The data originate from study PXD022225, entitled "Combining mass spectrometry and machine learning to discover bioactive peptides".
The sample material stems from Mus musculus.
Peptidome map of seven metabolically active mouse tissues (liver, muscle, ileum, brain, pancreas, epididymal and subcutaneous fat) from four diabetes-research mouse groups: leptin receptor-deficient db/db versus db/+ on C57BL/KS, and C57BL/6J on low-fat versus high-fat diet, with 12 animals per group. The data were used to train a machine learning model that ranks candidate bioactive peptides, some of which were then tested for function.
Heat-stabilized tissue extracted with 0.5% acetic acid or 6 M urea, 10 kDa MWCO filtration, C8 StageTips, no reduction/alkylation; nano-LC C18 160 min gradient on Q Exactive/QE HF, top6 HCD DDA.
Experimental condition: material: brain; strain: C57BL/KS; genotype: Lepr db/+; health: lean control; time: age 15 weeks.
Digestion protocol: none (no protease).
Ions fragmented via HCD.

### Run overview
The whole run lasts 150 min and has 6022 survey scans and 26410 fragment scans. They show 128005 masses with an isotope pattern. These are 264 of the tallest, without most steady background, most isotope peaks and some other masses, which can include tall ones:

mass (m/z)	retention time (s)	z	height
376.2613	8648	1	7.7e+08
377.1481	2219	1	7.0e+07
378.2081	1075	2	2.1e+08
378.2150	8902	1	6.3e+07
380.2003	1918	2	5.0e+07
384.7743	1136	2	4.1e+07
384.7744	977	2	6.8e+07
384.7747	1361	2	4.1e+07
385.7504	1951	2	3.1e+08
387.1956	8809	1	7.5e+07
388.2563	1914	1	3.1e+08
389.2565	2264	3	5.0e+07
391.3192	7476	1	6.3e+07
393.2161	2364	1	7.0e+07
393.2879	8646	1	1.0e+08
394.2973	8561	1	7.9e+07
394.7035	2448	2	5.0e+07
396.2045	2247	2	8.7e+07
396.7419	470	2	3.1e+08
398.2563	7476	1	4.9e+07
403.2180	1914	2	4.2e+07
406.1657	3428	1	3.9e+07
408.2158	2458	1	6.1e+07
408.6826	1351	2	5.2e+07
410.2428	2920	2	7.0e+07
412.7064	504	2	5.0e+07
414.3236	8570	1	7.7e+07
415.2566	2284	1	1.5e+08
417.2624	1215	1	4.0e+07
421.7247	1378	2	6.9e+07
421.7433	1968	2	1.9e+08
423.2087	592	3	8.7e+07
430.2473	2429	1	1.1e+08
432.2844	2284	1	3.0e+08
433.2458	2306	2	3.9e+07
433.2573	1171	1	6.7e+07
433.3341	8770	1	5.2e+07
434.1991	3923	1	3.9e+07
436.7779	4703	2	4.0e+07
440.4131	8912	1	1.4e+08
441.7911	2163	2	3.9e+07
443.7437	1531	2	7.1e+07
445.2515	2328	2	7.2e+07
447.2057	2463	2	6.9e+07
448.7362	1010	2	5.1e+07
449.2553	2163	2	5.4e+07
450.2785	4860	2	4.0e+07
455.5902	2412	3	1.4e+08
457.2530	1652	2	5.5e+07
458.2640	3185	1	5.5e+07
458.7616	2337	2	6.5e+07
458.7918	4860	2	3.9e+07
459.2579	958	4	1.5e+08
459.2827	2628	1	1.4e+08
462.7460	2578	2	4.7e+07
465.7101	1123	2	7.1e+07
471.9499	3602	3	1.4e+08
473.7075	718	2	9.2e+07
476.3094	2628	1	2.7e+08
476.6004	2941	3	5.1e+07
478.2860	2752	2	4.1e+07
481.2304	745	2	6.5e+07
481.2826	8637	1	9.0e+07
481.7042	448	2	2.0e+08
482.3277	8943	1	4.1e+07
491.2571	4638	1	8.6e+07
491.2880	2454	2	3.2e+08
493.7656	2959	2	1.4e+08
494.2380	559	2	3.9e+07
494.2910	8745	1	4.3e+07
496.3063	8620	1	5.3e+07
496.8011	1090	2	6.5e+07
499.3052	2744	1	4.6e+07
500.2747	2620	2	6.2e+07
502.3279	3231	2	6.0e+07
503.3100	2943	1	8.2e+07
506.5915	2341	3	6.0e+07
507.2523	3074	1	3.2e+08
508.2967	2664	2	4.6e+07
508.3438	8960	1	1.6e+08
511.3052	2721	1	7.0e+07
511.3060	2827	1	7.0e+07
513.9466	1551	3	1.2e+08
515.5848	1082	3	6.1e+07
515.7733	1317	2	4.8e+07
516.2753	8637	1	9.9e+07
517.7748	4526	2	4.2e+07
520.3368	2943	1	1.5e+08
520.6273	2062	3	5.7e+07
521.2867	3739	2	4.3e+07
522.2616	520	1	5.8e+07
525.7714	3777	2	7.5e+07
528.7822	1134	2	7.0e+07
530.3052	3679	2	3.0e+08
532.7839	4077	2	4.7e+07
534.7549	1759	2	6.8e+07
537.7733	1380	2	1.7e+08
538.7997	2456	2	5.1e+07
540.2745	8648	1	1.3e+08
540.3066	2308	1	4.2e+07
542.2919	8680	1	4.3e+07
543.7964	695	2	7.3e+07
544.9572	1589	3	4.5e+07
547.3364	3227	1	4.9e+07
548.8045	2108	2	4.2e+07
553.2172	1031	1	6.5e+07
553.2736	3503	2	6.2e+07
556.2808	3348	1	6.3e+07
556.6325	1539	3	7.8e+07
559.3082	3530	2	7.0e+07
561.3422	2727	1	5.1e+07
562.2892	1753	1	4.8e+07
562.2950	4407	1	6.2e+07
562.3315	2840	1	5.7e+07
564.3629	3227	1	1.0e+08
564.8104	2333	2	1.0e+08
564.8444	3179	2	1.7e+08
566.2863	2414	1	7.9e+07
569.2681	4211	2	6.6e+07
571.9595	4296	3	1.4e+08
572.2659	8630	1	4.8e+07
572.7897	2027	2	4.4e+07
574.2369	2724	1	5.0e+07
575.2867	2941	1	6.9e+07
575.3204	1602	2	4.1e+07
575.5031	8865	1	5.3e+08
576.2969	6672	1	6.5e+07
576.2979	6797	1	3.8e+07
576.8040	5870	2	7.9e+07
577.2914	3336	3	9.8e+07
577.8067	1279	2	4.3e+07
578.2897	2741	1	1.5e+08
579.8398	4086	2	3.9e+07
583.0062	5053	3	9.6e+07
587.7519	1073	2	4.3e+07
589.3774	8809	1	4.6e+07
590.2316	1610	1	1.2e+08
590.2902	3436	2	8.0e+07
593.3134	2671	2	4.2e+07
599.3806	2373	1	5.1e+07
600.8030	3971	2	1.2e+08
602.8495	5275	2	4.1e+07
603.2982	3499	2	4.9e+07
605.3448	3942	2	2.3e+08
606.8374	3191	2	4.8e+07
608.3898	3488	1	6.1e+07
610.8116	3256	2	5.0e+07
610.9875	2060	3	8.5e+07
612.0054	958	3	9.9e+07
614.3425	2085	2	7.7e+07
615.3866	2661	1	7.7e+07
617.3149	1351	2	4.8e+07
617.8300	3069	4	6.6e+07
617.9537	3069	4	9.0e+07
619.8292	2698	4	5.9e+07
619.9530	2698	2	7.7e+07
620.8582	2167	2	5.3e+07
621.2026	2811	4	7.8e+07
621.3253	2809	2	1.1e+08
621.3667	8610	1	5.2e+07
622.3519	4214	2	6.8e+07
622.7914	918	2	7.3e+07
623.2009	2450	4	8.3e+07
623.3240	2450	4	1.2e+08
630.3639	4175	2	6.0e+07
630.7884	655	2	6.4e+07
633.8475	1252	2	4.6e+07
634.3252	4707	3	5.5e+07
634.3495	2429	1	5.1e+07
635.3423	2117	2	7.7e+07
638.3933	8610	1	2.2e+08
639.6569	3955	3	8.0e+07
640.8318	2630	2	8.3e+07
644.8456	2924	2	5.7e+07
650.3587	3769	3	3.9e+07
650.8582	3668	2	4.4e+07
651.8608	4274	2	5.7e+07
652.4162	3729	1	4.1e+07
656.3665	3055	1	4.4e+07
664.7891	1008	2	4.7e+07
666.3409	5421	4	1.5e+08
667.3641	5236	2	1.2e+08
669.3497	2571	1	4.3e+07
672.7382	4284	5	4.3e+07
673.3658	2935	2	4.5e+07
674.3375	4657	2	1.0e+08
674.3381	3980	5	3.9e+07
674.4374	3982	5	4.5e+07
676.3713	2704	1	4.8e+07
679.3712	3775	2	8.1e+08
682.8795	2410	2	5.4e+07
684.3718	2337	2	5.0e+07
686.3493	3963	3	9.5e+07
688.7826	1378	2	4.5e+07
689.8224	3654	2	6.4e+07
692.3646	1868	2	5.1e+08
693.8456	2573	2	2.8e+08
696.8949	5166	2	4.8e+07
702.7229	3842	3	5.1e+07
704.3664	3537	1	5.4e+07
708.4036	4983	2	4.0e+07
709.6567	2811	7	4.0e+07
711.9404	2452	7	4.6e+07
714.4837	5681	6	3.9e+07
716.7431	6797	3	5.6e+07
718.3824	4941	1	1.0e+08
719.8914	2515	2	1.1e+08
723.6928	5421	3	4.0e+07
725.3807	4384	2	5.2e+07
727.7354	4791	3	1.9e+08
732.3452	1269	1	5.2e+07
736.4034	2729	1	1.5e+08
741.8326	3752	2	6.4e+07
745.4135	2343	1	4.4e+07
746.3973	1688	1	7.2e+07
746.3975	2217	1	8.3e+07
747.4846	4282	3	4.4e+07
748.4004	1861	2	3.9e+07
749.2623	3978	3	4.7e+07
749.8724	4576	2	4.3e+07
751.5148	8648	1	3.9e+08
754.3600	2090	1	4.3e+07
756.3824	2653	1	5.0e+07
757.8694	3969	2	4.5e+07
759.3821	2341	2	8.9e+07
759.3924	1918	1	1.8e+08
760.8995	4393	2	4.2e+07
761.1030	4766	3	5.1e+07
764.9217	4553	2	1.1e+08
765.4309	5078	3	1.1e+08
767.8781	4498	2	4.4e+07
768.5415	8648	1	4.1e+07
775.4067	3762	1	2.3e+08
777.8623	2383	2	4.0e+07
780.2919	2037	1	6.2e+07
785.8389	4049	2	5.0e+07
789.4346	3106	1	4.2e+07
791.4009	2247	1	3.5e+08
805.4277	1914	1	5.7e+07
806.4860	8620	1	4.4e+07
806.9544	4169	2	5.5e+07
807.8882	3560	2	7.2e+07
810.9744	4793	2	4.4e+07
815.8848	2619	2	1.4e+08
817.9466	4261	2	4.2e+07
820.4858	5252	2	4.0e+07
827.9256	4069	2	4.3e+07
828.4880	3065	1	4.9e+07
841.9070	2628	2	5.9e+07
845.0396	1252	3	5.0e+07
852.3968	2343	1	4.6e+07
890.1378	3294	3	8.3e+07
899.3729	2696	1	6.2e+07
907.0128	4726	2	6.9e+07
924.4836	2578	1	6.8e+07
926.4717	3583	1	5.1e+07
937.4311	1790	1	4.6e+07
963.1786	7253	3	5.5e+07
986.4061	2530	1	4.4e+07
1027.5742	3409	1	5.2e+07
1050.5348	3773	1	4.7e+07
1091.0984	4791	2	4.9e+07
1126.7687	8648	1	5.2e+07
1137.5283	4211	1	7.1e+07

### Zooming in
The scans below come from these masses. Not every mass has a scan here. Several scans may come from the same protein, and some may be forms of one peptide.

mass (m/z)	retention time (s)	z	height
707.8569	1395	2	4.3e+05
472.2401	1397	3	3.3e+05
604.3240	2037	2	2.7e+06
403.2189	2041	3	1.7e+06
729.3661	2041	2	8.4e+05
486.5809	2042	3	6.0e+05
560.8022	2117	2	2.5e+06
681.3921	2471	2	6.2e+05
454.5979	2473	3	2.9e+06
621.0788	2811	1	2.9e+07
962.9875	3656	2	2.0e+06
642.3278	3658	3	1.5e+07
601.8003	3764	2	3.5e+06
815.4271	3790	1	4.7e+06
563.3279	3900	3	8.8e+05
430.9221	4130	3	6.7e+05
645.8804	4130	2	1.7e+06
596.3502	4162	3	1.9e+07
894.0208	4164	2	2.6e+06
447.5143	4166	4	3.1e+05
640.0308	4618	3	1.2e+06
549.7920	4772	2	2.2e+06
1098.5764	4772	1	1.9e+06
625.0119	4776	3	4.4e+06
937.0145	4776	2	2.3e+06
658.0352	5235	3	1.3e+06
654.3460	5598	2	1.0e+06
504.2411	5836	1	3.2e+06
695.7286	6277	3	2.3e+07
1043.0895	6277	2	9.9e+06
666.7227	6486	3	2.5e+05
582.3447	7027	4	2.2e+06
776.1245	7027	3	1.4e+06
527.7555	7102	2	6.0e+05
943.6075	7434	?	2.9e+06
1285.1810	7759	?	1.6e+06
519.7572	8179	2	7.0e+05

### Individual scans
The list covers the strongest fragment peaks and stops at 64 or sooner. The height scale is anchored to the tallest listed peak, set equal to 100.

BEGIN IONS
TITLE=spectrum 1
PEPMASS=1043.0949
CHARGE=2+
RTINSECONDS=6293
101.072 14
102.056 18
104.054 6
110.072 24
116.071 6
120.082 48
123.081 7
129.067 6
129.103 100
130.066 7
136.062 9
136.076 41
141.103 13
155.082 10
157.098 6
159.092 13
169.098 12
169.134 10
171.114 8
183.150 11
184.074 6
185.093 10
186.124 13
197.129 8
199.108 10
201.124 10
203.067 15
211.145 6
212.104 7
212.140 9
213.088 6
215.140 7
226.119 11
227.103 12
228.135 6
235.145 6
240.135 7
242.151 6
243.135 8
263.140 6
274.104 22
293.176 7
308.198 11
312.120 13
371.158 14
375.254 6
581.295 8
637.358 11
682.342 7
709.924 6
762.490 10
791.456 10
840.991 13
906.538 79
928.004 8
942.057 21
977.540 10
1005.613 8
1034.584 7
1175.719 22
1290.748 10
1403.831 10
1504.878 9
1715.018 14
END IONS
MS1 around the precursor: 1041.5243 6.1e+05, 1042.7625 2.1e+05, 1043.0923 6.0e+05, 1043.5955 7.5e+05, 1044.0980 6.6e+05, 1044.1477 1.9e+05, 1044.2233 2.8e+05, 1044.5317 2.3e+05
Matched peaks: y6+ 762.490 | y8+ +KD 1005.613 | y10+ +GI 1175.719 | y11+ +D 1290.748 | y12+ +L 1403.831 | y13+ +T 1504.878 | y15+ +PL 1715.018 | y16++ +P 906.538 | y17++ +A 942.057 | b2+ +SD 203.067 | b3+ +A 274.104 | b4+ +P 371.158 | b6+ +PL 581.295 | b7+ +T 682.342 | b17++ 928.004 | b18++ +V 977.540 | y11-NH3++ 637.358 | internal PPL 308.198 | Y immonium 136.076
Plausible peptides:
* SDAPPLTLDGIKDRVLYVL (very strong, 99%)

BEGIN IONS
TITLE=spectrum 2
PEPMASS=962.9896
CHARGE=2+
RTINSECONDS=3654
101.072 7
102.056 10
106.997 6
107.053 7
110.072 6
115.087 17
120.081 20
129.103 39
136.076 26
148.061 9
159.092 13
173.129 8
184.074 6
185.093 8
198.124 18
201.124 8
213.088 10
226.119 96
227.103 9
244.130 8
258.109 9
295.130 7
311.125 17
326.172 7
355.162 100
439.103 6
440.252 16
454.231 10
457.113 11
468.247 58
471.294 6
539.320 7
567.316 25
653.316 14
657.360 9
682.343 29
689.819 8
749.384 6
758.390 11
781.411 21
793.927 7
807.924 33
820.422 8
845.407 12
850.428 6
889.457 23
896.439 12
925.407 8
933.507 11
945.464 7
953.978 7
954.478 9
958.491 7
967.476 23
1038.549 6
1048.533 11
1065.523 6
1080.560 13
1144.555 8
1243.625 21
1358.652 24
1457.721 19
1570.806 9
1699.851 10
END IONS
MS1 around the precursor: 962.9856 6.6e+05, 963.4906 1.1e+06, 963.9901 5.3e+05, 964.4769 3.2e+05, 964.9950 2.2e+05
Matched peaks: y1+ +E 148.061 | y2+ +Y 311.125 | y5+ +KDV 653.316 | y6+ +K 781.411 | y7+ +D 896.439 | y8+ +A 967.476 | y9+ +I 1080.560 | y10+ +Y 1243.625 | y11+ +D 1358.652 | y12+ +V 1457.721 | y13+ +I 1570.806 | y14+ +E 1699.851 | y14++ 850.428 | b2+ +PQ 226.119 | b3+ +E 355.162 | b4+ +I 468.247 | b5+ +V 567.316 | b6+ +D 682.343 | b7+ +Y 845.407 | b8+ +I 958.491 | b10+ +AD 1144.555 | b13++ +KKD 758.390 | b14++ +V 807.924 | b15++ +Y 889.457 | b13-H2O++ 749.384 | a2+ 198.124 | a4+ 440.252 | a5+ 539.320 | precursor-H2O++ 953.978 | precursor-NH3++ 954.478 | internal DK 244.130 | internal QE 258.109 | internal KKDV 471.294 | Q immonium 101.072 | E immonium 102.056 | Y immonium 136.076
Plausible peptides:
* PQEIVDYIADKKDVYE (very strong, 99%)

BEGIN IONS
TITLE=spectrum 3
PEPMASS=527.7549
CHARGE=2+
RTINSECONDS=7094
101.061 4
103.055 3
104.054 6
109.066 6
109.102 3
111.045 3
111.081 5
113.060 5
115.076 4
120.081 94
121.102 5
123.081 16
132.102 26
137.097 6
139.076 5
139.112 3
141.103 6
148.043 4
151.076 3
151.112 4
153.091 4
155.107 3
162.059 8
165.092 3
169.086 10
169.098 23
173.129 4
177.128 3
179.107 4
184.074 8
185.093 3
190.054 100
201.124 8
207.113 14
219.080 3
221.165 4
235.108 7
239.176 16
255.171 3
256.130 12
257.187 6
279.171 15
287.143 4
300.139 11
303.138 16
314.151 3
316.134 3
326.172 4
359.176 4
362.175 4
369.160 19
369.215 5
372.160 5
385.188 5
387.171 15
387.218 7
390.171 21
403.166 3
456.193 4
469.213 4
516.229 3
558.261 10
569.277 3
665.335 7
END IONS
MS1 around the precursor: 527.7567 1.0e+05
Matched peaks: y1+ +L 132.102 | y2+ +F 279.171 | y6+ 665.335 | b1+ +[Acetyl]-M[Oxidation] 190.054 | b2+ +L 303.138 | b3+ +S 390.171 | b5+ +PA 558.261 | b3-CH4SO+ 326.172 | b3-H2O+ 372.160 | b4-H2O+ 469.213 | a1+ 162.059 | a3+ 362.175 | internal PA-CO 141.103 | internal PA 169.098 | internal LS-CO 173.129 | internal SP 185.093 | internal LS 201.124 | internal SF-CO 207.113 | internal MS 219.080 | internal SF 235.108 | internal SPA 256.130 | internal PAM 300.139 | internal LSPA 369.215 | internal SPAM 387.171 | M immonium 104.054 | F immonium 120.081
Plausible peptides:
* [Acetyl]-M[Oxidation]LSPAMSFL (very strong, 99%)

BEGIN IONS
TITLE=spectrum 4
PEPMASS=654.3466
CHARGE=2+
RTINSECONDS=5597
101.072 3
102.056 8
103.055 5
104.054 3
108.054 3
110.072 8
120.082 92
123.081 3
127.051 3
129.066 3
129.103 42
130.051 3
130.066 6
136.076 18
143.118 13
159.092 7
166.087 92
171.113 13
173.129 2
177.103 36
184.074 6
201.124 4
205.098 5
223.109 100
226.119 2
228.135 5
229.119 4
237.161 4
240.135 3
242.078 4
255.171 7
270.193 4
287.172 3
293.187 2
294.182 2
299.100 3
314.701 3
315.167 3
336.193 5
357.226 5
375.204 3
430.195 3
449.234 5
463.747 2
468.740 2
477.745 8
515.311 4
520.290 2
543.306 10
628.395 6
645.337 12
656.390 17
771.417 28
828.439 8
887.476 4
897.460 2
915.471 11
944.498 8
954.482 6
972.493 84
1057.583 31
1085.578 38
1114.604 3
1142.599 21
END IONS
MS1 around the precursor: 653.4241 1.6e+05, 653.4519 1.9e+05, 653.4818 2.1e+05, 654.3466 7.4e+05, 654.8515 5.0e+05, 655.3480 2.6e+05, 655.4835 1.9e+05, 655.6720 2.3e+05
Matched peaks: y1+ +F 166.087 | y2+ +G 223.109 | y3+ +L 336.193 | b2+ +RL 270.193 | b3+ +S 357.226 | b4+ +W 543.306 | b5+ +L 656.390 | b6+ +D 771.417 | b7+ +G 828.439 | b8+ +S 915.471 | b9+ +G 972.493 | b10+ +L 1085.578 | b11+ +G 1142.599 | y2-H2O+ 205.098 | y4-H2O+ 375.204 | b8-H2O+ 897.460 | b8-H2O++ 449.234 | b9-H2O+ 954.482 | b9-H2O++ 477.745 | a4+ 515.311 | a5+ 628.395 | a8+ 887.476 | a9+ 944.498 | a10+ 1057.583 | a11+ 1114.604 | precursor-H2O++ 645.337 | internal GL-CO 143.118 | internal GL 171.113 | internal LS-CO 173.129 | internal LS 201.124 | internal GLG 228.135 | internal LD 229.119 | internal GSGL 315.167 | F immonium 120.082 | W immonium 159.092
Plausible peptides:
* RLSWLDGSGLGF (very strong, 99%)

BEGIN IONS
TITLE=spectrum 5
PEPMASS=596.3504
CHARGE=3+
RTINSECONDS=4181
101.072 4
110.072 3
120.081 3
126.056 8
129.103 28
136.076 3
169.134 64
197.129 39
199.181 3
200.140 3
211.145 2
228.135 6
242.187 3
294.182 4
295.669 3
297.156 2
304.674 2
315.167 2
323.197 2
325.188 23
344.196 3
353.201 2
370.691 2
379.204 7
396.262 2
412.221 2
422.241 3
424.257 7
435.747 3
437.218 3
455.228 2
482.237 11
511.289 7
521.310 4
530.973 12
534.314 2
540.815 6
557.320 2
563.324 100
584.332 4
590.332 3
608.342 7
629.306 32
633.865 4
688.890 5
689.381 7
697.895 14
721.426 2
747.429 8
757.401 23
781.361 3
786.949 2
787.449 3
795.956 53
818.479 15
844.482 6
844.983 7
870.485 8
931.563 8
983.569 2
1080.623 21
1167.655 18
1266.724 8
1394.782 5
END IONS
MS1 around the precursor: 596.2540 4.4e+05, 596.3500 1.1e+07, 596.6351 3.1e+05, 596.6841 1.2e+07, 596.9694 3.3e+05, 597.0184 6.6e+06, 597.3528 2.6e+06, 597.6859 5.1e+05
Matched peaks: y4+ 482.237 | y5+ +F 629.306 | y6+ +K 757.401 | y6++ 379.204 | y7+ +I 870.485 | y7++ 435.747 | y8+ +L 983.569 | y9+ +P 1080.623 | y9++ 540.815 | y10+ +S 1167.655 | y10++ 584.332 | y11+ +V 1266.724 | y11++ 633.865 | y12+ +Q 1394.782 | y12++ 697.895 | y13++ +V 747.429 | y14++ +P 795.956 | y14+++ 530.973 | y15++ +P 844.482 | y15+++ 563.324 | b2+ +VP 197.129 | b3+ +P 294.182 | b5+ +VQ 521.310 | y6-NH3++ 370.691 | y12-H2O++ 688.890 | y12-NH3++ 689.381 | y14-H2O++ 786.949 | a2+ 169.134 | internal VQ-CO 200.140 | internal PL 211.145 | internal VQ 228.135 | internal IK 242.187 | internal QVS-H2O 297.156 | internal QVS 315.167 | internal PVQ 325.188 | internal QVSP 412.221 | internal PPVQ 422.241 | internal PVQV 424.257 | internal PVQVS 511.289 | internal PPVQVS 608.342 | Q immonium 101.072 | F immonium 120.081 | Y immonium 136.076 | y14-H2O++ iso1 787.449 | y15++ iso1 844.983
Plausible peptides:
* VPPVQVSPLIKFGRYS (very strong, 99%)

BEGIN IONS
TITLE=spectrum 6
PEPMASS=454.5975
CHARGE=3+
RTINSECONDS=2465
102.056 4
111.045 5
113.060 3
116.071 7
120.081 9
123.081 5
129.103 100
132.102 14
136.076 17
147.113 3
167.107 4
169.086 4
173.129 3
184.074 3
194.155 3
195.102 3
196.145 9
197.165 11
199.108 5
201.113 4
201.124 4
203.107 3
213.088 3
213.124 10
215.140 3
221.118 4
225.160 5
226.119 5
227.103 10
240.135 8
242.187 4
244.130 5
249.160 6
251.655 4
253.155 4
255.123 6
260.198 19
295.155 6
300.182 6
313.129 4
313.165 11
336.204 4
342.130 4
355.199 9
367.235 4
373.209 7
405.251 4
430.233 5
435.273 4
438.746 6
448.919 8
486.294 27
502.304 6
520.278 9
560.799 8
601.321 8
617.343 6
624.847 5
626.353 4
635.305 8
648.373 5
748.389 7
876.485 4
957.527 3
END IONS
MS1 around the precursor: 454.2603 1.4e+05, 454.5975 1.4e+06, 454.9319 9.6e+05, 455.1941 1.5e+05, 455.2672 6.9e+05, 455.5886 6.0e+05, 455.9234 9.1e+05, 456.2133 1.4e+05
Matched peaks: y1+ +L 132.102 | y2+ +K 260.198 | y4+ +PE 486.294 | y5+ +D 601.321 | y8+ +DKI 957.527 | y9++ +Y 560.799 | y10++ +L 617.343 | b2+ +KL 242.187 | b3+ +Y 405.251 | b4+ +D 520.278 | b5+ +K 648.373 | b7+ +ID 876.485 | b7++ 438.746 | b2-NH3+ 225.160 | b7-NH3++ 430.233 | precursor-NH3+++ 448.919 | internal DPE 342.130 | internal PEK 355.199 | E immonium 102.056 | Y immonium 136.076
Plausible peptides:
* KLYDKIDPEKL (very strong, 99%)

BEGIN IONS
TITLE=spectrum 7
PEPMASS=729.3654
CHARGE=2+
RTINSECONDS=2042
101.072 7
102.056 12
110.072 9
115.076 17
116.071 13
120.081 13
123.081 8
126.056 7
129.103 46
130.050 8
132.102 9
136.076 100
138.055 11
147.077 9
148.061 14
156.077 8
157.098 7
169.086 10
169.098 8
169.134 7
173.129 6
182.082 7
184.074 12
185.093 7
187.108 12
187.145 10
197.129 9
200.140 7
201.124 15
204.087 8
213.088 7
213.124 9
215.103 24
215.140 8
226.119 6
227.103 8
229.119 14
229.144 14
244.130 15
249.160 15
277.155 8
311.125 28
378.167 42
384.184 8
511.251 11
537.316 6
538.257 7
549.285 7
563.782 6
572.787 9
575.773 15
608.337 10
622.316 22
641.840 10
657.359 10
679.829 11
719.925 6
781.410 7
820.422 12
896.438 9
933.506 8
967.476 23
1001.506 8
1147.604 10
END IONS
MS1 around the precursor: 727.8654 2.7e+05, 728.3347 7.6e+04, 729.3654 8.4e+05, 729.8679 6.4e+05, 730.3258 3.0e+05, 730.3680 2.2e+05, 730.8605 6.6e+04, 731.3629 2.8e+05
Relative to scan 2, this peptide measures about 467.25 Da lighter. Recurring here: scan 2's y1+, y2+, y6+, y7+ and y8+. Shifted by that mass: scan 2's b7+ to 378.167 (b3+ here).
Matched peaks: y1+ +E 148.061 | y2+ +Y 311.125 | y6+ 781.410 | y7+ +D 896.438 | y8+ +A 967.476 | y10++ +YI 622.316 | y11++ +D 679.829 | b2+ +VD 215.103 | b3+ +Y 378.167 | b8+ 933.506 | b10+ +DV 1147.604 | y1-H2O+ 130.050 | a2+ 187.108 | E immonium 102.056 | Y immonium 136.076
Plausible peptides:
* VDYIADKKDVYE (very strong, 99%)

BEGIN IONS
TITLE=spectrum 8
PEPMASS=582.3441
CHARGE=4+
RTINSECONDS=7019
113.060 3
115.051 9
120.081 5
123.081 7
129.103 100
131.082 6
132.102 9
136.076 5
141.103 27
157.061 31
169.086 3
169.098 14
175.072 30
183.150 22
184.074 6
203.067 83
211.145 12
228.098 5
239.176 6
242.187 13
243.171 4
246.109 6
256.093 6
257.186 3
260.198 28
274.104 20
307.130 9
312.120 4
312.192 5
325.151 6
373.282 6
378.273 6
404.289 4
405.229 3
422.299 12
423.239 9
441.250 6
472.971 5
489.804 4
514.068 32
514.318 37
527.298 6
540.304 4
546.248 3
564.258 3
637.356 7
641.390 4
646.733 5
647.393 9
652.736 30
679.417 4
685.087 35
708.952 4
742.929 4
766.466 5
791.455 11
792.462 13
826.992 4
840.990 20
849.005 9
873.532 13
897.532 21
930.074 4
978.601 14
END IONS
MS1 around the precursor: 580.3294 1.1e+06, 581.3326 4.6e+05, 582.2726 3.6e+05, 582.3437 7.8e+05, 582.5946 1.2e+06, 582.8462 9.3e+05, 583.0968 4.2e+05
Matched peaks: y1+ +L 132.102 | y2+ +K 260.198 | y3+ +L 373.282 | y12++ 708.952 | y12+++ 472.971 | y13++ +D 766.466 | y15++ +TL 873.532 | y16++ +L 930.074 | y17++ +P 978.601 | y17+++ 652.736 | y18+++ +P 685.087 | y18++++ 514.068 | b2+ +SD 203.067 | b3+ +A 274.104 | y2-H2O+ 242.187 | y2-NH3+ 243.171 | b3-H2O+ 256.093 | a2+ 175.072 | a3+ 246.109 | internal PLT 312.192 | internal PLTLD 540.304 | internal PPLTLD 637.356 | Y immonium 136.076 | y18++++ iso1 514.318
Plausible peptides:
* SDAPPLTLDGIKDRVLYVLKL (very strong, 99%)

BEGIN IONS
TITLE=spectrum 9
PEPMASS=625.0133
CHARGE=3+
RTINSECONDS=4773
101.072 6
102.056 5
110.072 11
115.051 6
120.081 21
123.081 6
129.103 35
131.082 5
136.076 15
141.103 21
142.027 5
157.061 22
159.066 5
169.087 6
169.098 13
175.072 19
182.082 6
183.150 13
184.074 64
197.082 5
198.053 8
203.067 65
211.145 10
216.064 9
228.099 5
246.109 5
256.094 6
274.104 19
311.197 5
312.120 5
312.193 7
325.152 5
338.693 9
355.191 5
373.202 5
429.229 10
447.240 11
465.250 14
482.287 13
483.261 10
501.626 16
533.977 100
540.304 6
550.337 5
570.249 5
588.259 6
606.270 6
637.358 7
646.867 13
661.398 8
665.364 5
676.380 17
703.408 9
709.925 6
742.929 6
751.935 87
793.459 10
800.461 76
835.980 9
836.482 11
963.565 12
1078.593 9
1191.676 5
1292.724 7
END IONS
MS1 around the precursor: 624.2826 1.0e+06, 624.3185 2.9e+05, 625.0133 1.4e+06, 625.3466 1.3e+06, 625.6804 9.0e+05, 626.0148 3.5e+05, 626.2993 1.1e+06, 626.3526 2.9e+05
Relative to scan 1, the neutral mass is about 212.16 Da lighter. Shared peaks include that scan's b2+ and b3+. Moved by the same mass: scan 1's y6+ to 550.337 (y4+ here), y8+ to 793.459 (y6+ here), y10+ to 963.565 (y8+ here), y11+ to 1078.593 (y9+ here), y12+ to 1191.676 (y10+ here).
Matched peaks: y1+ +Y 182.082 | y4+ +RVL 550.337 | y5+ +D 665.364 | y6+ +K 793.459 | y8+ +GI 963.565 | y8++ 482.287 | y9+ +D 1078.593 | y10+ +L 1191.676 | y11+ +T 1292.724 | y11++ 646.867 | y12++ +L 703.408 | y13++ +P 751.935 | y14++ +P 800.461 | y14+++ 533.977 | y15++ +A 835.980 | b2+ +SD 203.067 | b3+ +A 274.104 | y13-H2O++ 742.929 | b3-H2O+ 256.094 | a2+ 175.072 | a3+ 246.109 | internal AP-CO 141.103 | internal AP 169.098 | internal PL-CO 183.150 | internal PL 211.145 | internal PLT 312.193 | internal PLTLD 540.304 | internal PPLTLD 637.358 | Y immonium 136.076 | y15++ iso1 836.482
Plausible peptides:
* SDAPPLTLDGIKDRVLY (very strong, 99%)

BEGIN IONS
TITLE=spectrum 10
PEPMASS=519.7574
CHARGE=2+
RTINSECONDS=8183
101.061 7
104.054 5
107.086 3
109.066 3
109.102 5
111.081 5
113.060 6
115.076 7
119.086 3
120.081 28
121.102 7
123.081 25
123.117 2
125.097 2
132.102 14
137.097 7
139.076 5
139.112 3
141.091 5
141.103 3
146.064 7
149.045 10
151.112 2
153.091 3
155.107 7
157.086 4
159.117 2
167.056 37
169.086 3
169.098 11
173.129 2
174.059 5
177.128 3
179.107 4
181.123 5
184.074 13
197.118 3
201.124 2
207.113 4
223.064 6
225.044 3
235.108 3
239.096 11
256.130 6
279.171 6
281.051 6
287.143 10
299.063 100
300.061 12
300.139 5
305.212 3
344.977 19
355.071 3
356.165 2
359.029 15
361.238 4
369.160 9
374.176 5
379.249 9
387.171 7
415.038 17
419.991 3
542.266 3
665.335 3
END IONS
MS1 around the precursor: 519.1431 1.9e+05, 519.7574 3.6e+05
Relative to scan 3, the neutral mass is about 16.00 Da lighter. Recurring here: scan 3's y1+, y2+ and y6+. Moved by the same mass: that scan's b1+ to 174.059, b2+ to 287.143, b3+ to 374.176, b5+ to 542.266.
Matched peaks: y1+ +L 132.102 | y2+ +F 279.171 | y6+ 665.335 | b1+ +[Acetyl]-M 174.059 | b2+ +L 287.143 | b3+ +S 374.176 | b5+ +PA 542.266 | b3-H2O+ 356.165 | a1+ 146.064 | M immonium 104.054 | F immonium 120.081
Plausible peptides:
* [Acetyl]-MLSPAMSFL (very strong, 99%)

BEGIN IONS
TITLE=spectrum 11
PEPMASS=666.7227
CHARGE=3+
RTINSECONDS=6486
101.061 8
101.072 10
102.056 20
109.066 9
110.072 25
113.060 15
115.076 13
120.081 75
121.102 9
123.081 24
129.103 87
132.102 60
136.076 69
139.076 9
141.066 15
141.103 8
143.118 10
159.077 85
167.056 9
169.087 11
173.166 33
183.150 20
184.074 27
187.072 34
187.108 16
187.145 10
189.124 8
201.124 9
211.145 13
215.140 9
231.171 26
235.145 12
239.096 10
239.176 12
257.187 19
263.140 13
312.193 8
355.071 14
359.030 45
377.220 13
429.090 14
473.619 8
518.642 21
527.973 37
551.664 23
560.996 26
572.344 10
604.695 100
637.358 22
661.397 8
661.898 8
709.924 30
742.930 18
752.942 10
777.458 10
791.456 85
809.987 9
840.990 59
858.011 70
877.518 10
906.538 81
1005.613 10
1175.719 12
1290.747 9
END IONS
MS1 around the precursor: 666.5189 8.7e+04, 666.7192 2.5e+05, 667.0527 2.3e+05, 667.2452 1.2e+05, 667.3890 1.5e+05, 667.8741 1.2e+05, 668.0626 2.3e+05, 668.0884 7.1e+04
Relative to scan 1, the neutral mass is about 87.03 Da lighter. The peaks in common include that scan's y8+, y10+, y11+ and y16++. Shifted by that mass: that scan's b3+ to 187.072 (b2+ here).
Matched peaks: y1+ +L 132.102 | y2+ +V 231.171 | y7+ 877.518 | y8+ +K 1005.613 | y10+ +GI 1175.719 | y11+ +D 1290.747 | y13++ +TL 752.942 | y15++ +PL 858.011 | y15+++ 572.344 | y16++ +P 906.538 | y16+++ 604.695 | b2+ +DA 187.072 | y11-NH3++ 637.358 | a2+ 159.077 | internal PLT 312.193 | Y immonium 136.076
Plausible peptides:
* DAPPLTLDGIKDRVLYVL (strong, 90%)

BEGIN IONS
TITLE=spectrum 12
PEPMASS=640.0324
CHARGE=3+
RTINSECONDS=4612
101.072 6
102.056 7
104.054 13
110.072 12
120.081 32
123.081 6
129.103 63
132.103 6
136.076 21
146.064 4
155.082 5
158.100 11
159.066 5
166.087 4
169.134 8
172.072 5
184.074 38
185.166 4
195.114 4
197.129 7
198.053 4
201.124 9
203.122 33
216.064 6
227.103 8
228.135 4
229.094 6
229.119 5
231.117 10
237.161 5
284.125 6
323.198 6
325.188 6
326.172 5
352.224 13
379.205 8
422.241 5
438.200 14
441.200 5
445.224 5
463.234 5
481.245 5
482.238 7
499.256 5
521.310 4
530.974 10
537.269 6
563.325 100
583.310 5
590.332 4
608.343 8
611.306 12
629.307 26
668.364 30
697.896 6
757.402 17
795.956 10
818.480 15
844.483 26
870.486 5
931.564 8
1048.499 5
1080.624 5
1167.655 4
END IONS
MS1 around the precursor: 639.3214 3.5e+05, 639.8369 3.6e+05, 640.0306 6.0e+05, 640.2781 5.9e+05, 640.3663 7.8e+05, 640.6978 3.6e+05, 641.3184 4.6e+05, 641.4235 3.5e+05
Against scan 5, the neutral mass is about 131.05 Da heavier. Shared peaks include scan 5's y7+, y9+, y10+, y12++, y14++, y14+++, y15++ and y15+++.
Matched peaks: y4+ 482.238 | y5+ +F 629.307 | y6+ +K 757.402 | y6++ 379.205 | y7+ +I 870.486 | y9+ +PL 1080.624 | y10+ +S 1167.655 | y12++ +QV 697.896 | y14++ +PV 795.956 | y14+++ 530.974 | y15++ +P 844.483 | y15+++ 563.325 | b2+ +MV 231.117 | a2+ 203.122 | internal PVQ 325.188 | internal PPVQ 422.241 | internal PPVQV 521.310 | internal PPVQVS 608.343 | Q immonium 101.072 | M immonium 104.054 | F immonium 120.081 | Y immonium 136.076
Plausible peptides:
* MVPPVQVSPLIKFGRYS (very strong, 99%)

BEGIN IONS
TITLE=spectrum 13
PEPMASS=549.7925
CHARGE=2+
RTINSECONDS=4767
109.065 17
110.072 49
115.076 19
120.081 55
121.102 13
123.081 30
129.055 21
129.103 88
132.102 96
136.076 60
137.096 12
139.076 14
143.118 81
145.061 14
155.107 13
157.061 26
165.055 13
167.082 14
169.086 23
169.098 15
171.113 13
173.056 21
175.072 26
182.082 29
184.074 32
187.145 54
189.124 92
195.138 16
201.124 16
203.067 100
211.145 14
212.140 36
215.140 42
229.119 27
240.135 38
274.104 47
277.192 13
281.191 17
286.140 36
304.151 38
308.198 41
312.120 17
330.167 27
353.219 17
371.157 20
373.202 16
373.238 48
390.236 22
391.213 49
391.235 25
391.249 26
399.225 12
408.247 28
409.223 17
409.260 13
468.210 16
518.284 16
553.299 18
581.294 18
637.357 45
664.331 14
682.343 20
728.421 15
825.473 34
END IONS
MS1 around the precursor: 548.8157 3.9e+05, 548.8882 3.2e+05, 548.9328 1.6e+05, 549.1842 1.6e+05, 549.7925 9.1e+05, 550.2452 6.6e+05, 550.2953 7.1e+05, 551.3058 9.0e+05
Against scan 9, this peptide measures about 774.45 Da lighter. Shared peaks include scan 9's b2+ and b3+. Moved by the same mass: scan 9's y8+ to 189.124 (y2+ here), y9+ to 304.151 (y3+ here), y11+ to 518.284 (y5+ here).
Matched peaks: y1+ +I 132.102 | y2+ +G 189.124 | y3+ +D 304.151 | y5+ +TL 518.284 | y7+ +PL 728.421 | y8+ +P 825.473 | b2+ +SD 203.067 | b3+ +A 274.104 | b4+ +P 371.157 | b5+ +P 468.210 | b6+ +L 581.294 | b7+ +T 682.343 | y2-H2O+ 171.113 | y3-H2O+ 286.140 | y4-H2O+ 399.225 | b7-H2O+ 664.331 | a2+ 175.072 | a6+ 553.299 | internal PPL 308.198 | internal TLD 330.167 | internal PPLTLD 637.357
Plausible peptides:
* SDAPPLTLDGI (very strong, 99%)

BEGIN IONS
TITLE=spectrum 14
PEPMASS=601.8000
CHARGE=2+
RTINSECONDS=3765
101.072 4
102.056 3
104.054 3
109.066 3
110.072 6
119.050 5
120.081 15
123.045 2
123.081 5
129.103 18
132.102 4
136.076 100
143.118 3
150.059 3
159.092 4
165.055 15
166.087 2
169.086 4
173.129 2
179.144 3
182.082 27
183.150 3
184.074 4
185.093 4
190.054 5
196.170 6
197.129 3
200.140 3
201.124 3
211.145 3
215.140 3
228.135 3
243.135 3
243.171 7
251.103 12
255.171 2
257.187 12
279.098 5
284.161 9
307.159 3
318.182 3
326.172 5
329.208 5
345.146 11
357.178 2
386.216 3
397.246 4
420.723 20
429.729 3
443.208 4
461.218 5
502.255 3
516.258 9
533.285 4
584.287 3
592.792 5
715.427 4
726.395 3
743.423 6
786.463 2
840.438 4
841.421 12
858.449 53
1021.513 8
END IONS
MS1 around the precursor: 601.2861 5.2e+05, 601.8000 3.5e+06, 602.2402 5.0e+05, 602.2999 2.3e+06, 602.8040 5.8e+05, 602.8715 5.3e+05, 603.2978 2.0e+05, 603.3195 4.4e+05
Matched peaks: y1+ +Y 182.082 | y2+ +Y 345.146 | b3+ +QTR 386.216 | b4+ +F 533.285 | b6+ +PL 743.423 | b7+ +D 858.449 | b7++ 429.729 | b8+ +Y 1021.513 | b4-NH3+ 516.258 | b5-NH3++ 307.159 | b6-NH3+ 726.395 | b7-H2O+ 840.438 | b7-NH3+ 841.421 | b7-H2O++ 420.723 | b8-H2O++ 502.255 | a1+ 101.072 | a6+ 715.427 | precursor-H2O++ 592.792 | internal PL-CO 183.150 | internal PL 211.145 | internal DY-CO 251.103 | internal DY 279.098 | internal PLD 326.172 | F immonium 120.081 | Y immonium 136.076
Plausible peptides:
* QTRFPLDYY (very strong, 99%)

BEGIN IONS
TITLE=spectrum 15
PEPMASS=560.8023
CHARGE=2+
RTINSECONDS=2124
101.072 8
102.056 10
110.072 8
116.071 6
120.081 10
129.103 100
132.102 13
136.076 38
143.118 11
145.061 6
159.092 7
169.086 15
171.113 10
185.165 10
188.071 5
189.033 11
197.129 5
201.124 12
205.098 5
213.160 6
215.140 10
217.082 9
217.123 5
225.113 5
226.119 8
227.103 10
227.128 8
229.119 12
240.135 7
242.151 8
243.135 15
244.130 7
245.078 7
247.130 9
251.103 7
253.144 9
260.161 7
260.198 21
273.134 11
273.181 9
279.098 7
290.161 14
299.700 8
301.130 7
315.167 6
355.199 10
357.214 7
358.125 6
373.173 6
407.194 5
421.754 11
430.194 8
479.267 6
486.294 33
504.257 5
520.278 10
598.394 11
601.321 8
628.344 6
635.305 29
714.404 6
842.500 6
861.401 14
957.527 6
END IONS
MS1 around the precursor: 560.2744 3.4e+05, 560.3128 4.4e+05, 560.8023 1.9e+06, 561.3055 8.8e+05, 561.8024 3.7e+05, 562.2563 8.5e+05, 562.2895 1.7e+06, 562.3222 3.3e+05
Compared with scan 6, the neutral mass is about 241.18 Da lighter. Shared peaks include scan 6's y1+, y2+, y4+, y5+ and y8+. Shifted by that mass: that scan's b4+ to 279.098 (b2+ here), b5+ to 407.194 (b3+ here), b7+ to 635.305 (b5+ here).
Matched peaks: y1+ +L 132.102 | y2+ +K 260.198 | y4+ +PE 486.294 | y5+ +D 601.321 | y6+ +I 714.404 | y7+ +K 842.500 | y7++ 421.754 | y8+ +D 957.527 | y8++ 479.267 | b2+ +YD 279.098 | b3+ +K 407.194 | b4+ +I 520.278 | b5+ +D 635.305 | b7+ +PE 861.401 | a2+ 251.103 | internal PEK 355.199 | internal DKI 357.214 | E immonium 102.056 | Y immonium 136.076
Plausible peptides:
* YDKIDPEKL (very strong, 99%)

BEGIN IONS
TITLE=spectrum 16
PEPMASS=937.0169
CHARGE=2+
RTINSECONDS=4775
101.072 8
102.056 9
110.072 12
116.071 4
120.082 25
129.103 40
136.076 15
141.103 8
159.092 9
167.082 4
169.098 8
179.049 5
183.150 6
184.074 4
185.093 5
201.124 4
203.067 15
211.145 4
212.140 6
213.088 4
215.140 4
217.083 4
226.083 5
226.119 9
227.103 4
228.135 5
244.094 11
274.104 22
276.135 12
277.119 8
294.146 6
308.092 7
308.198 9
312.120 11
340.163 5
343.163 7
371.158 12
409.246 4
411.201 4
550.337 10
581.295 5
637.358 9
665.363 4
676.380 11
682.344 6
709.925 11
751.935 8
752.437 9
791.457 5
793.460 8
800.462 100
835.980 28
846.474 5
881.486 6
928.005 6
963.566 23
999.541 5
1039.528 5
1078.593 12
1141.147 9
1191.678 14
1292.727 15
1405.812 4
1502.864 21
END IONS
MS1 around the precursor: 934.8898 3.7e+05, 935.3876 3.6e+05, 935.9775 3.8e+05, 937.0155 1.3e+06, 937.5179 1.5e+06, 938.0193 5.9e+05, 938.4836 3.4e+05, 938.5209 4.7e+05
The same neutral mass as scan 9, at another charge and at about the same time. The peaks in common include scan 9's y6+, y8+, y9+, y10+, y11+, y13++, y14++ and y15++.
Matched peaks: y4+ 550.337 | y5+ +D 665.363 | y6+ +K 793.460 | y8+ +GI 963.566 | y9+ +D 1078.593 | y10+ +L 1191.678 | y11+ +T 1292.727 | y12+ +L 1405.812 | y13+ +P 1502.864 | y13++ 751.935 | y14++ +P 800.462 | y15++ +A 835.980 | b2+ +SD 203.067 | b3+ +A 274.104 | b4+ +P 371.158 | b6+ +PL 581.295 | b7+ +T 682.344 | b16++ 846.474 | y14-H2O++ 791.457 | a4+ 343.163 | precursor-H2O++ 928.005 | internal AP-CO 141.103 | internal AP 169.098 | internal PL-CO 183.150 | internal PL 211.145 | internal LT 215.140 | internal PPL 308.198 | internal PPLT 409.246 | internal PPLTLD 637.358 | Y immonium 136.076 | y13++ iso1 752.437
Plausible peptides:
* SDAPPLTLDGIKDRVLY (very strong, 99%)

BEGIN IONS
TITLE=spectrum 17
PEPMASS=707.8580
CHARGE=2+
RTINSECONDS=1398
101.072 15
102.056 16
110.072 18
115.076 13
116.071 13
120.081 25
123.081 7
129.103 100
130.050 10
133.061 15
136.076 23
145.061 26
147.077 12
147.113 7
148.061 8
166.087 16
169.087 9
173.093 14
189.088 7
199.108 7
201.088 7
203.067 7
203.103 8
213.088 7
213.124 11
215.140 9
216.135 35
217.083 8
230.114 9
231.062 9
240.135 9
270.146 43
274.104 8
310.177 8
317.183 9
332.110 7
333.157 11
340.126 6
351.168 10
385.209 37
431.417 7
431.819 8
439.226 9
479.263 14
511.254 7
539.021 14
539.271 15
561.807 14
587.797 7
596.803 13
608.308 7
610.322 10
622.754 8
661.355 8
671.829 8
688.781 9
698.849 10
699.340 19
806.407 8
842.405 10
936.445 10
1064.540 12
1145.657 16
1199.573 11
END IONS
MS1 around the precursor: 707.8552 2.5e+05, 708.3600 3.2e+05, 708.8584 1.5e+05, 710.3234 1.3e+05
Matched peaks: y1+ +F 166.087 | y3+ +QG 351.168 | y4+ +K 479.263 | y5+ +E 608.308 | y7+ +SF 842.405 | y10+ +TQQ 1199.573 | b2+ +SK 216.135 | b3+ +T 317.183 | b8+ 936.445 | b9+ +K 1064.540 | b10++ +Q 596.803 | y3-H2O+ 333.157 | b2-NH3+ 199.108 | b10-H2O++ 587.797 | precursor-H2O++ 698.849 | precursor-NH3++ 699.340 | Q immonium 101.072 | E immonium 102.056 | F immonium 120.081
Plausible peptides:
* SKTQQSFEKQGF (very strong, 99%)

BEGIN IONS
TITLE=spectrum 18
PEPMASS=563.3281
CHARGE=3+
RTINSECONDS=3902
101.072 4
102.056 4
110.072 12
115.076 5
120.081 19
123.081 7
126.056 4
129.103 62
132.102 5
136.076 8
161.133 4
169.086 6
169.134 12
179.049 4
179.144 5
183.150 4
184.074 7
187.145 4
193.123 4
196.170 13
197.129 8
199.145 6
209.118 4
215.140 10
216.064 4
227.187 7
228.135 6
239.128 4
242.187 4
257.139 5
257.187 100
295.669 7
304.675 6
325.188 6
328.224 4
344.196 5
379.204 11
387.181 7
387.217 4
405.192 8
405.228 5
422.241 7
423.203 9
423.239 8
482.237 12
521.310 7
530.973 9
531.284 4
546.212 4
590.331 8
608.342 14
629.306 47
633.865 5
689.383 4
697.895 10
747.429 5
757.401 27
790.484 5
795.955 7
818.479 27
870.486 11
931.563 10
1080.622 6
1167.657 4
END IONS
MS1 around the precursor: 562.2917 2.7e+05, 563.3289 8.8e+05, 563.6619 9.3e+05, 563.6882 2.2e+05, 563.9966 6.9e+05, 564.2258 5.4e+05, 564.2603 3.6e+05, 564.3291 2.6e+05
Compared with scan 5, this peptide measures about 99.07 Da lighter. Shared peaks include that scan's y7+, y9+, y10+, y11++, y12++, y13++, y14++ and y14+++. Shifted by that mass: scan 5's b5+ to 422.241 (b4+ here).
Matched peaks: y4+ 482.237 | y5+ +F 629.306 | y6+ +K 757.401 | y6++ 379.204 | y7+ +I 870.486 | y9+ +PL 1080.622 | y10+ +S 1167.657 | y11++ +V 633.865 | y12++ +Q 697.895 | y13++ +V 747.429 | y14++ +P 795.955 | y14+++ 530.973 | b4+ 422.241 | b5+ +V 521.310 | b6+ +S 608.342 | b8+ +PL 818.479 | b9+ +I 931.563 | y12-NH3++ 689.383 | b6-H2O+ 590.331 | a8+ 790.484 | internal PVQ 325.188 | Q immonium 101.072 | F immonium 120.081 | Y immonium 136.076
Plausible peptides:
* PPVQVSPLIKFGRYS (very strong, 99%)

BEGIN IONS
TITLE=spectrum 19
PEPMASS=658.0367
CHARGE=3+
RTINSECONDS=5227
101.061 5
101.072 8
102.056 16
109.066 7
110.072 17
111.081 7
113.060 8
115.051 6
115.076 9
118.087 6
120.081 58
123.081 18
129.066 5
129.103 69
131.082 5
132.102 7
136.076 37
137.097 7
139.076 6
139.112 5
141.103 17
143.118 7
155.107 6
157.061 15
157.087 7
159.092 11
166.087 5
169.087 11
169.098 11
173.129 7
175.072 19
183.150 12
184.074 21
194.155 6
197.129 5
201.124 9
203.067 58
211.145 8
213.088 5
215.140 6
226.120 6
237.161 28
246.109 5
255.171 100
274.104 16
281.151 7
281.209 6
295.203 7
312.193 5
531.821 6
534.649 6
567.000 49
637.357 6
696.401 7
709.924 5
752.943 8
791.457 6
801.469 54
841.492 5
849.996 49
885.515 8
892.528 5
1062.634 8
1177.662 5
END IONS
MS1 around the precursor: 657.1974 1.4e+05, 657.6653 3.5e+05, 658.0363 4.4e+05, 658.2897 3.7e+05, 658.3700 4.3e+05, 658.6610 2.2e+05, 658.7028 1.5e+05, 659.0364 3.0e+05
Compared with scan 16, the neutral mass is about 99.07 Da heavier. Recurring here: scan 16's b2+ and b3+. Shifted by that mass, divided by the ion's charge: scan 16's y6+ to 892.528 (y7+ here), y8+ to 1062.634 (y9+ here), y9+ to 1177.662 (y10+ here), y13++ to 801.469 (y14++ here), y14++ to 849.996 (y15++ here).
Matched peaks: y1+ +V 118.087 | y2+ +Y 281.151 | y7+ 892.528 | y9+ +GI 1062.634 | y9++ 531.821 | y10+ +D 1177.662 | y12++ +TL 696.401 | y13++ +L 752.943 | y14++ +P 801.469 | y15++ +P 849.996 | y15+++ 567.000 | y16++ +A 885.515 | b2+ +SD 203.067 | b3+ +A 274.104 | y11-NH3++ 637.357 | a2+ 175.072 | a3+ 246.109 | internal PLT 312.193 | Y immonium 136.076
Plausible peptides:
* SDAPPLTLDGIKDRVLYV (very strong, 99%)

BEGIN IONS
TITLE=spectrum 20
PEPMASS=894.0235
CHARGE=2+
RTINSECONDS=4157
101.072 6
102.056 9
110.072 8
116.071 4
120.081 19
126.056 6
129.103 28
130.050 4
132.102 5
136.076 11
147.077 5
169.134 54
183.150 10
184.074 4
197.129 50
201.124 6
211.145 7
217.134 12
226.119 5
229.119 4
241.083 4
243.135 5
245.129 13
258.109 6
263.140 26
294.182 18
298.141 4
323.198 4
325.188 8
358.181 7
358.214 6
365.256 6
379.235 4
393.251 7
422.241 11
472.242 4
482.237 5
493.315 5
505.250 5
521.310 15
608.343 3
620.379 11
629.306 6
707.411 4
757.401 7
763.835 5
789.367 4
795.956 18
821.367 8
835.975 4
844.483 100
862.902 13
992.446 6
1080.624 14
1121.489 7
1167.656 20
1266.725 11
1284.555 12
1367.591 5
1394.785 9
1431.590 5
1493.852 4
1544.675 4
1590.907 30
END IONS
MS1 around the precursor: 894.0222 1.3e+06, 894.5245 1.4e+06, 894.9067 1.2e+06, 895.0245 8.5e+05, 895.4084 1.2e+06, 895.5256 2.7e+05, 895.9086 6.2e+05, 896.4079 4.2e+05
Same neutral mass as scan 5, in a different charge state and at about the same time. Shared peaks include scan 5's y5+, y6+, y9+, y10+, y11+, y12+, y14++ and y15++.
Matched peaks: y4+ 482.237 | y5+ +F 629.306 | y6+ +K 757.401 | y9+ +PLI 1080.624 | y10+ +S 1167.656 | y11+ +V 1266.725 | y12+ +Q 1394.785 | y13+ +V 1493.852 | y14+ +P 1590.907 | y14++ 795.956 | y15++ +P 844.483 | b2+ +VP 197.129 | b3+ +P 294.182 | b4+ +V 393.251 | b5+ +Q 521.310 | b6+ +V 620.379 | b7+ +S 707.411 | y15-NH3++ 835.975 | a2+ 169.134 | a4+ 365.256 | a5+ 493.315 | internal PL-CO 183.150 | internal PL 211.145 | internal PVQ 325.188 | internal PPVQ 422.241 | internal PPVQVS 608.343 | Q immonium 101.072 | F immonium 120.081 | Y immonium 136.076
Plausible peptides:
* VPPVQVSPLIKFGRYS (very strong, 99%)
Likely interfering peptide: FPLM[Oxidation]YEENSRENPF (2+), giving b2+ 245.129 | y2+ 263.140 | b3+ 358.214 | b4+ 505.250 | y8+ 992.446 | y9+ 1121.489 | y10+ 1284.555 | y11+ 1431.590 | y12+ 1544.675

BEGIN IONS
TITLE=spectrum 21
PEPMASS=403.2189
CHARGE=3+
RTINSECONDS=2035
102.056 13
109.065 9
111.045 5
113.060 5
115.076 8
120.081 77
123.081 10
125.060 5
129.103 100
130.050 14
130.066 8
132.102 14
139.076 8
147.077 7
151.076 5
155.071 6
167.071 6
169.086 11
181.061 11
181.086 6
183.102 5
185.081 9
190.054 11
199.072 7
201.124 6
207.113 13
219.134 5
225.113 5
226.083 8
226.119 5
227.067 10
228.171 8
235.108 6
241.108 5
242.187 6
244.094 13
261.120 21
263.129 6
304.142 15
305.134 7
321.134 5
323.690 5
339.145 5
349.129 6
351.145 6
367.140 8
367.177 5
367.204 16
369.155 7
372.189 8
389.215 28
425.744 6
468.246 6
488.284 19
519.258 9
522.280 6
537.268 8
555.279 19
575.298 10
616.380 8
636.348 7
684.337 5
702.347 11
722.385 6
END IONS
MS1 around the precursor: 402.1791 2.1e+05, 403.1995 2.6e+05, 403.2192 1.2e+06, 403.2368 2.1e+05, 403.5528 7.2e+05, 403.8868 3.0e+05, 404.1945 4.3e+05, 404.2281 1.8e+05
Matched peaks: y1+ +Q 147.077 | y2+ +N 261.120 | y3+ +K 389.215 | y4+ +V 488.284 | y6+ +SF 722.385 | y7++ +K 425.744 | y1-NH3+ 130.050 | y2-NH3+ 244.094 | y3-NH3+ 372.189 | b2-H2O+ 227.067 | b4-H2O+ 468.246 | b5-H2O+ 555.279 | b6-H2O+ 702.347 | b9-H2O++ 522.280 | a1+ 102.056 | F immonium 120.081
Plausible peptides:
* EDLKSFVKNQ (strong, 90%)

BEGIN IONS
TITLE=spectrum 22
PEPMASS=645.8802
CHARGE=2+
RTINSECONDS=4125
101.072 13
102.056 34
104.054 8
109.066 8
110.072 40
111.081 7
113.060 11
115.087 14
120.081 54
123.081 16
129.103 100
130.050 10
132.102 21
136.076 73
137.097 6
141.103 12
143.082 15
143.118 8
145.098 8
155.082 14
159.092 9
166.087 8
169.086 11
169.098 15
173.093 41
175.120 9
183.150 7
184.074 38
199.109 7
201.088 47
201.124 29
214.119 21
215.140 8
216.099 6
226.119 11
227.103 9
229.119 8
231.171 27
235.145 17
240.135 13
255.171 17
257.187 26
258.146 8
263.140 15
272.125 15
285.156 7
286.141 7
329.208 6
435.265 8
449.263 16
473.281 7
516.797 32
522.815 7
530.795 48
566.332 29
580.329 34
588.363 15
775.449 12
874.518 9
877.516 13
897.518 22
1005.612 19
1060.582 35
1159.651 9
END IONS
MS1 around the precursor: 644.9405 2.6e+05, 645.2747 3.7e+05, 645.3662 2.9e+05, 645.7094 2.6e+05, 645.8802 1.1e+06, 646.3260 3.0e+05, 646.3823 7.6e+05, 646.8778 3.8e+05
Relative to scan 11, the neutral mass is about 707.40 Da lighter. Recurring here: scan 11's y1+, y2+, y7+ and y8+.
Matched peaks: y1+ +L 132.102 | y2+ +V 231.171 | y7+ 877.516 | y8+ +K 1005.612 | y10++ +GI 588.363 | b3+ +DGI 286.141 | b8+ 897.518 | b8++ 449.263 | b9+ +Y 1060.582 | b9++ 530.795 | b10+ +V 1159.651 | b10++ 580.329 | a3+ 258.146 | Y immonium 136.076
Plausible peptides:
* DGIKDRVLYVL (very strong, 99%)

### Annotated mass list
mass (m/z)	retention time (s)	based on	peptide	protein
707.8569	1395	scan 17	SKTQQSFEKQGF	Ubap2l
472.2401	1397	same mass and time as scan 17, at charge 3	SKTQQSFEKQGF	Ubap2l
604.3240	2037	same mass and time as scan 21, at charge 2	EDLKSFVKNQ	C1qbp
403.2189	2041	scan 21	EDLKSFVKNQ	C1qbp
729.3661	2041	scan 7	VDYIADKKDVYE	Ndufab1
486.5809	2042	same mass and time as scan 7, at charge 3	VDYIADKKDVYE	Ndufab1
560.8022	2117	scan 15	YDKIDPEKL	Ndufab1
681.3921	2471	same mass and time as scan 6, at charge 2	KLYDKIDPEKL	Ndufab1
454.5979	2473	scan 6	KLYDKIDPEKL	Ndufab1
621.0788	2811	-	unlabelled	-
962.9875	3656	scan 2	PQEIVDYIADKKDVYE	Ndufab1
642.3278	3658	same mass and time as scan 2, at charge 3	PQEIVDYIADKKDVYE	Ndufab1
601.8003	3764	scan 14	QTRFPLDYY	Ubap2l
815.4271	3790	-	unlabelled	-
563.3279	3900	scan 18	PPVQVSPLIKFGRYS	Atp5me
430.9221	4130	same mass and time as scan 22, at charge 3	DGIKDRVLYVL	Ndufab1
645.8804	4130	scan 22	DGIKDRVLYVL	Ndufab1
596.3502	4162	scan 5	VPPVQVSPLIKFGRYS	Atp5me
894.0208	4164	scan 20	VPPVQVSPLIKFGRYS	Atp5me
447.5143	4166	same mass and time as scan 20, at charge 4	VPPVQVSPLIKFGRYS	Atp5me
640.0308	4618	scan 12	MVPPVQVSPLIKFGRYS	Atp5me
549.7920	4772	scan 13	SDAPPLTLDGI	Ndufab1
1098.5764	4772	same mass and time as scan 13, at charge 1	SDAPPLTLDGI	Ndufab1
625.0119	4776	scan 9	SDAPPLTLDGIKDRVLY	Ndufab1
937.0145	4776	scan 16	SDAPPLTLDGIKDRVLY	Ndufab1
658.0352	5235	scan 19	SDAPPLTLDGIKDRVLYV	Ndufab1
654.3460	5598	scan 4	RLSWLDGSGLGF	Icln
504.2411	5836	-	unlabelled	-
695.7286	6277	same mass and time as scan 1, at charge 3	SDAPPLTLDGIKDRVLYVL	Ndufab1
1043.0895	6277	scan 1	SDAPPLTLDGIKDRVLYVL	Ndufab1
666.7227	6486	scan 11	DAPPLTLDGIKDRVLYVL	Ndufab1
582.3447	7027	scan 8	SDAPPLTLDGIKDRVLYVLKL	Ndufab1
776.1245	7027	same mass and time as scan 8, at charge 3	SDAPPLTLDGIKDRVLYVLKL	Ndufab1
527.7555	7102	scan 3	[Acetyl]-M[Oxidation]LSPAMSFL	Icln
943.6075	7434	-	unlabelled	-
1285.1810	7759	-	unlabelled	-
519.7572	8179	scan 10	[Acetyl]-MLSPAMSFL	Icln

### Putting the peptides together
- Scans 1, 2, 6, 7, 8, 9, 11, 13, 15, 16, 19 and 22: 11 peptides of Acyl carrier protein, mitochondrial (Ndufab1, Q9CR21). These scans cover residues 69-98 and 141-156 of its 156 residues.
- Scans 3, 4 and 10: 2 peptides of Methylosome subunit pICln (Icln, P97506). These scans cover residues 1-9 and 48-59 of its 92 residues.
- Scans 5, 12, 18 and 20: 3 peptides of ATP synthase F(0) complex subunit e, mitochondrial (Atp5me, Q06185). These scans cover residues 1-17 of its 71 residues.
- Scans 14 and 17: 2 peptides of Ubiquitin-associated protein 2-like (Ubap2l, Q80X50). These scans cover residues 847-855 and 1007-1018 of its 1107 residues.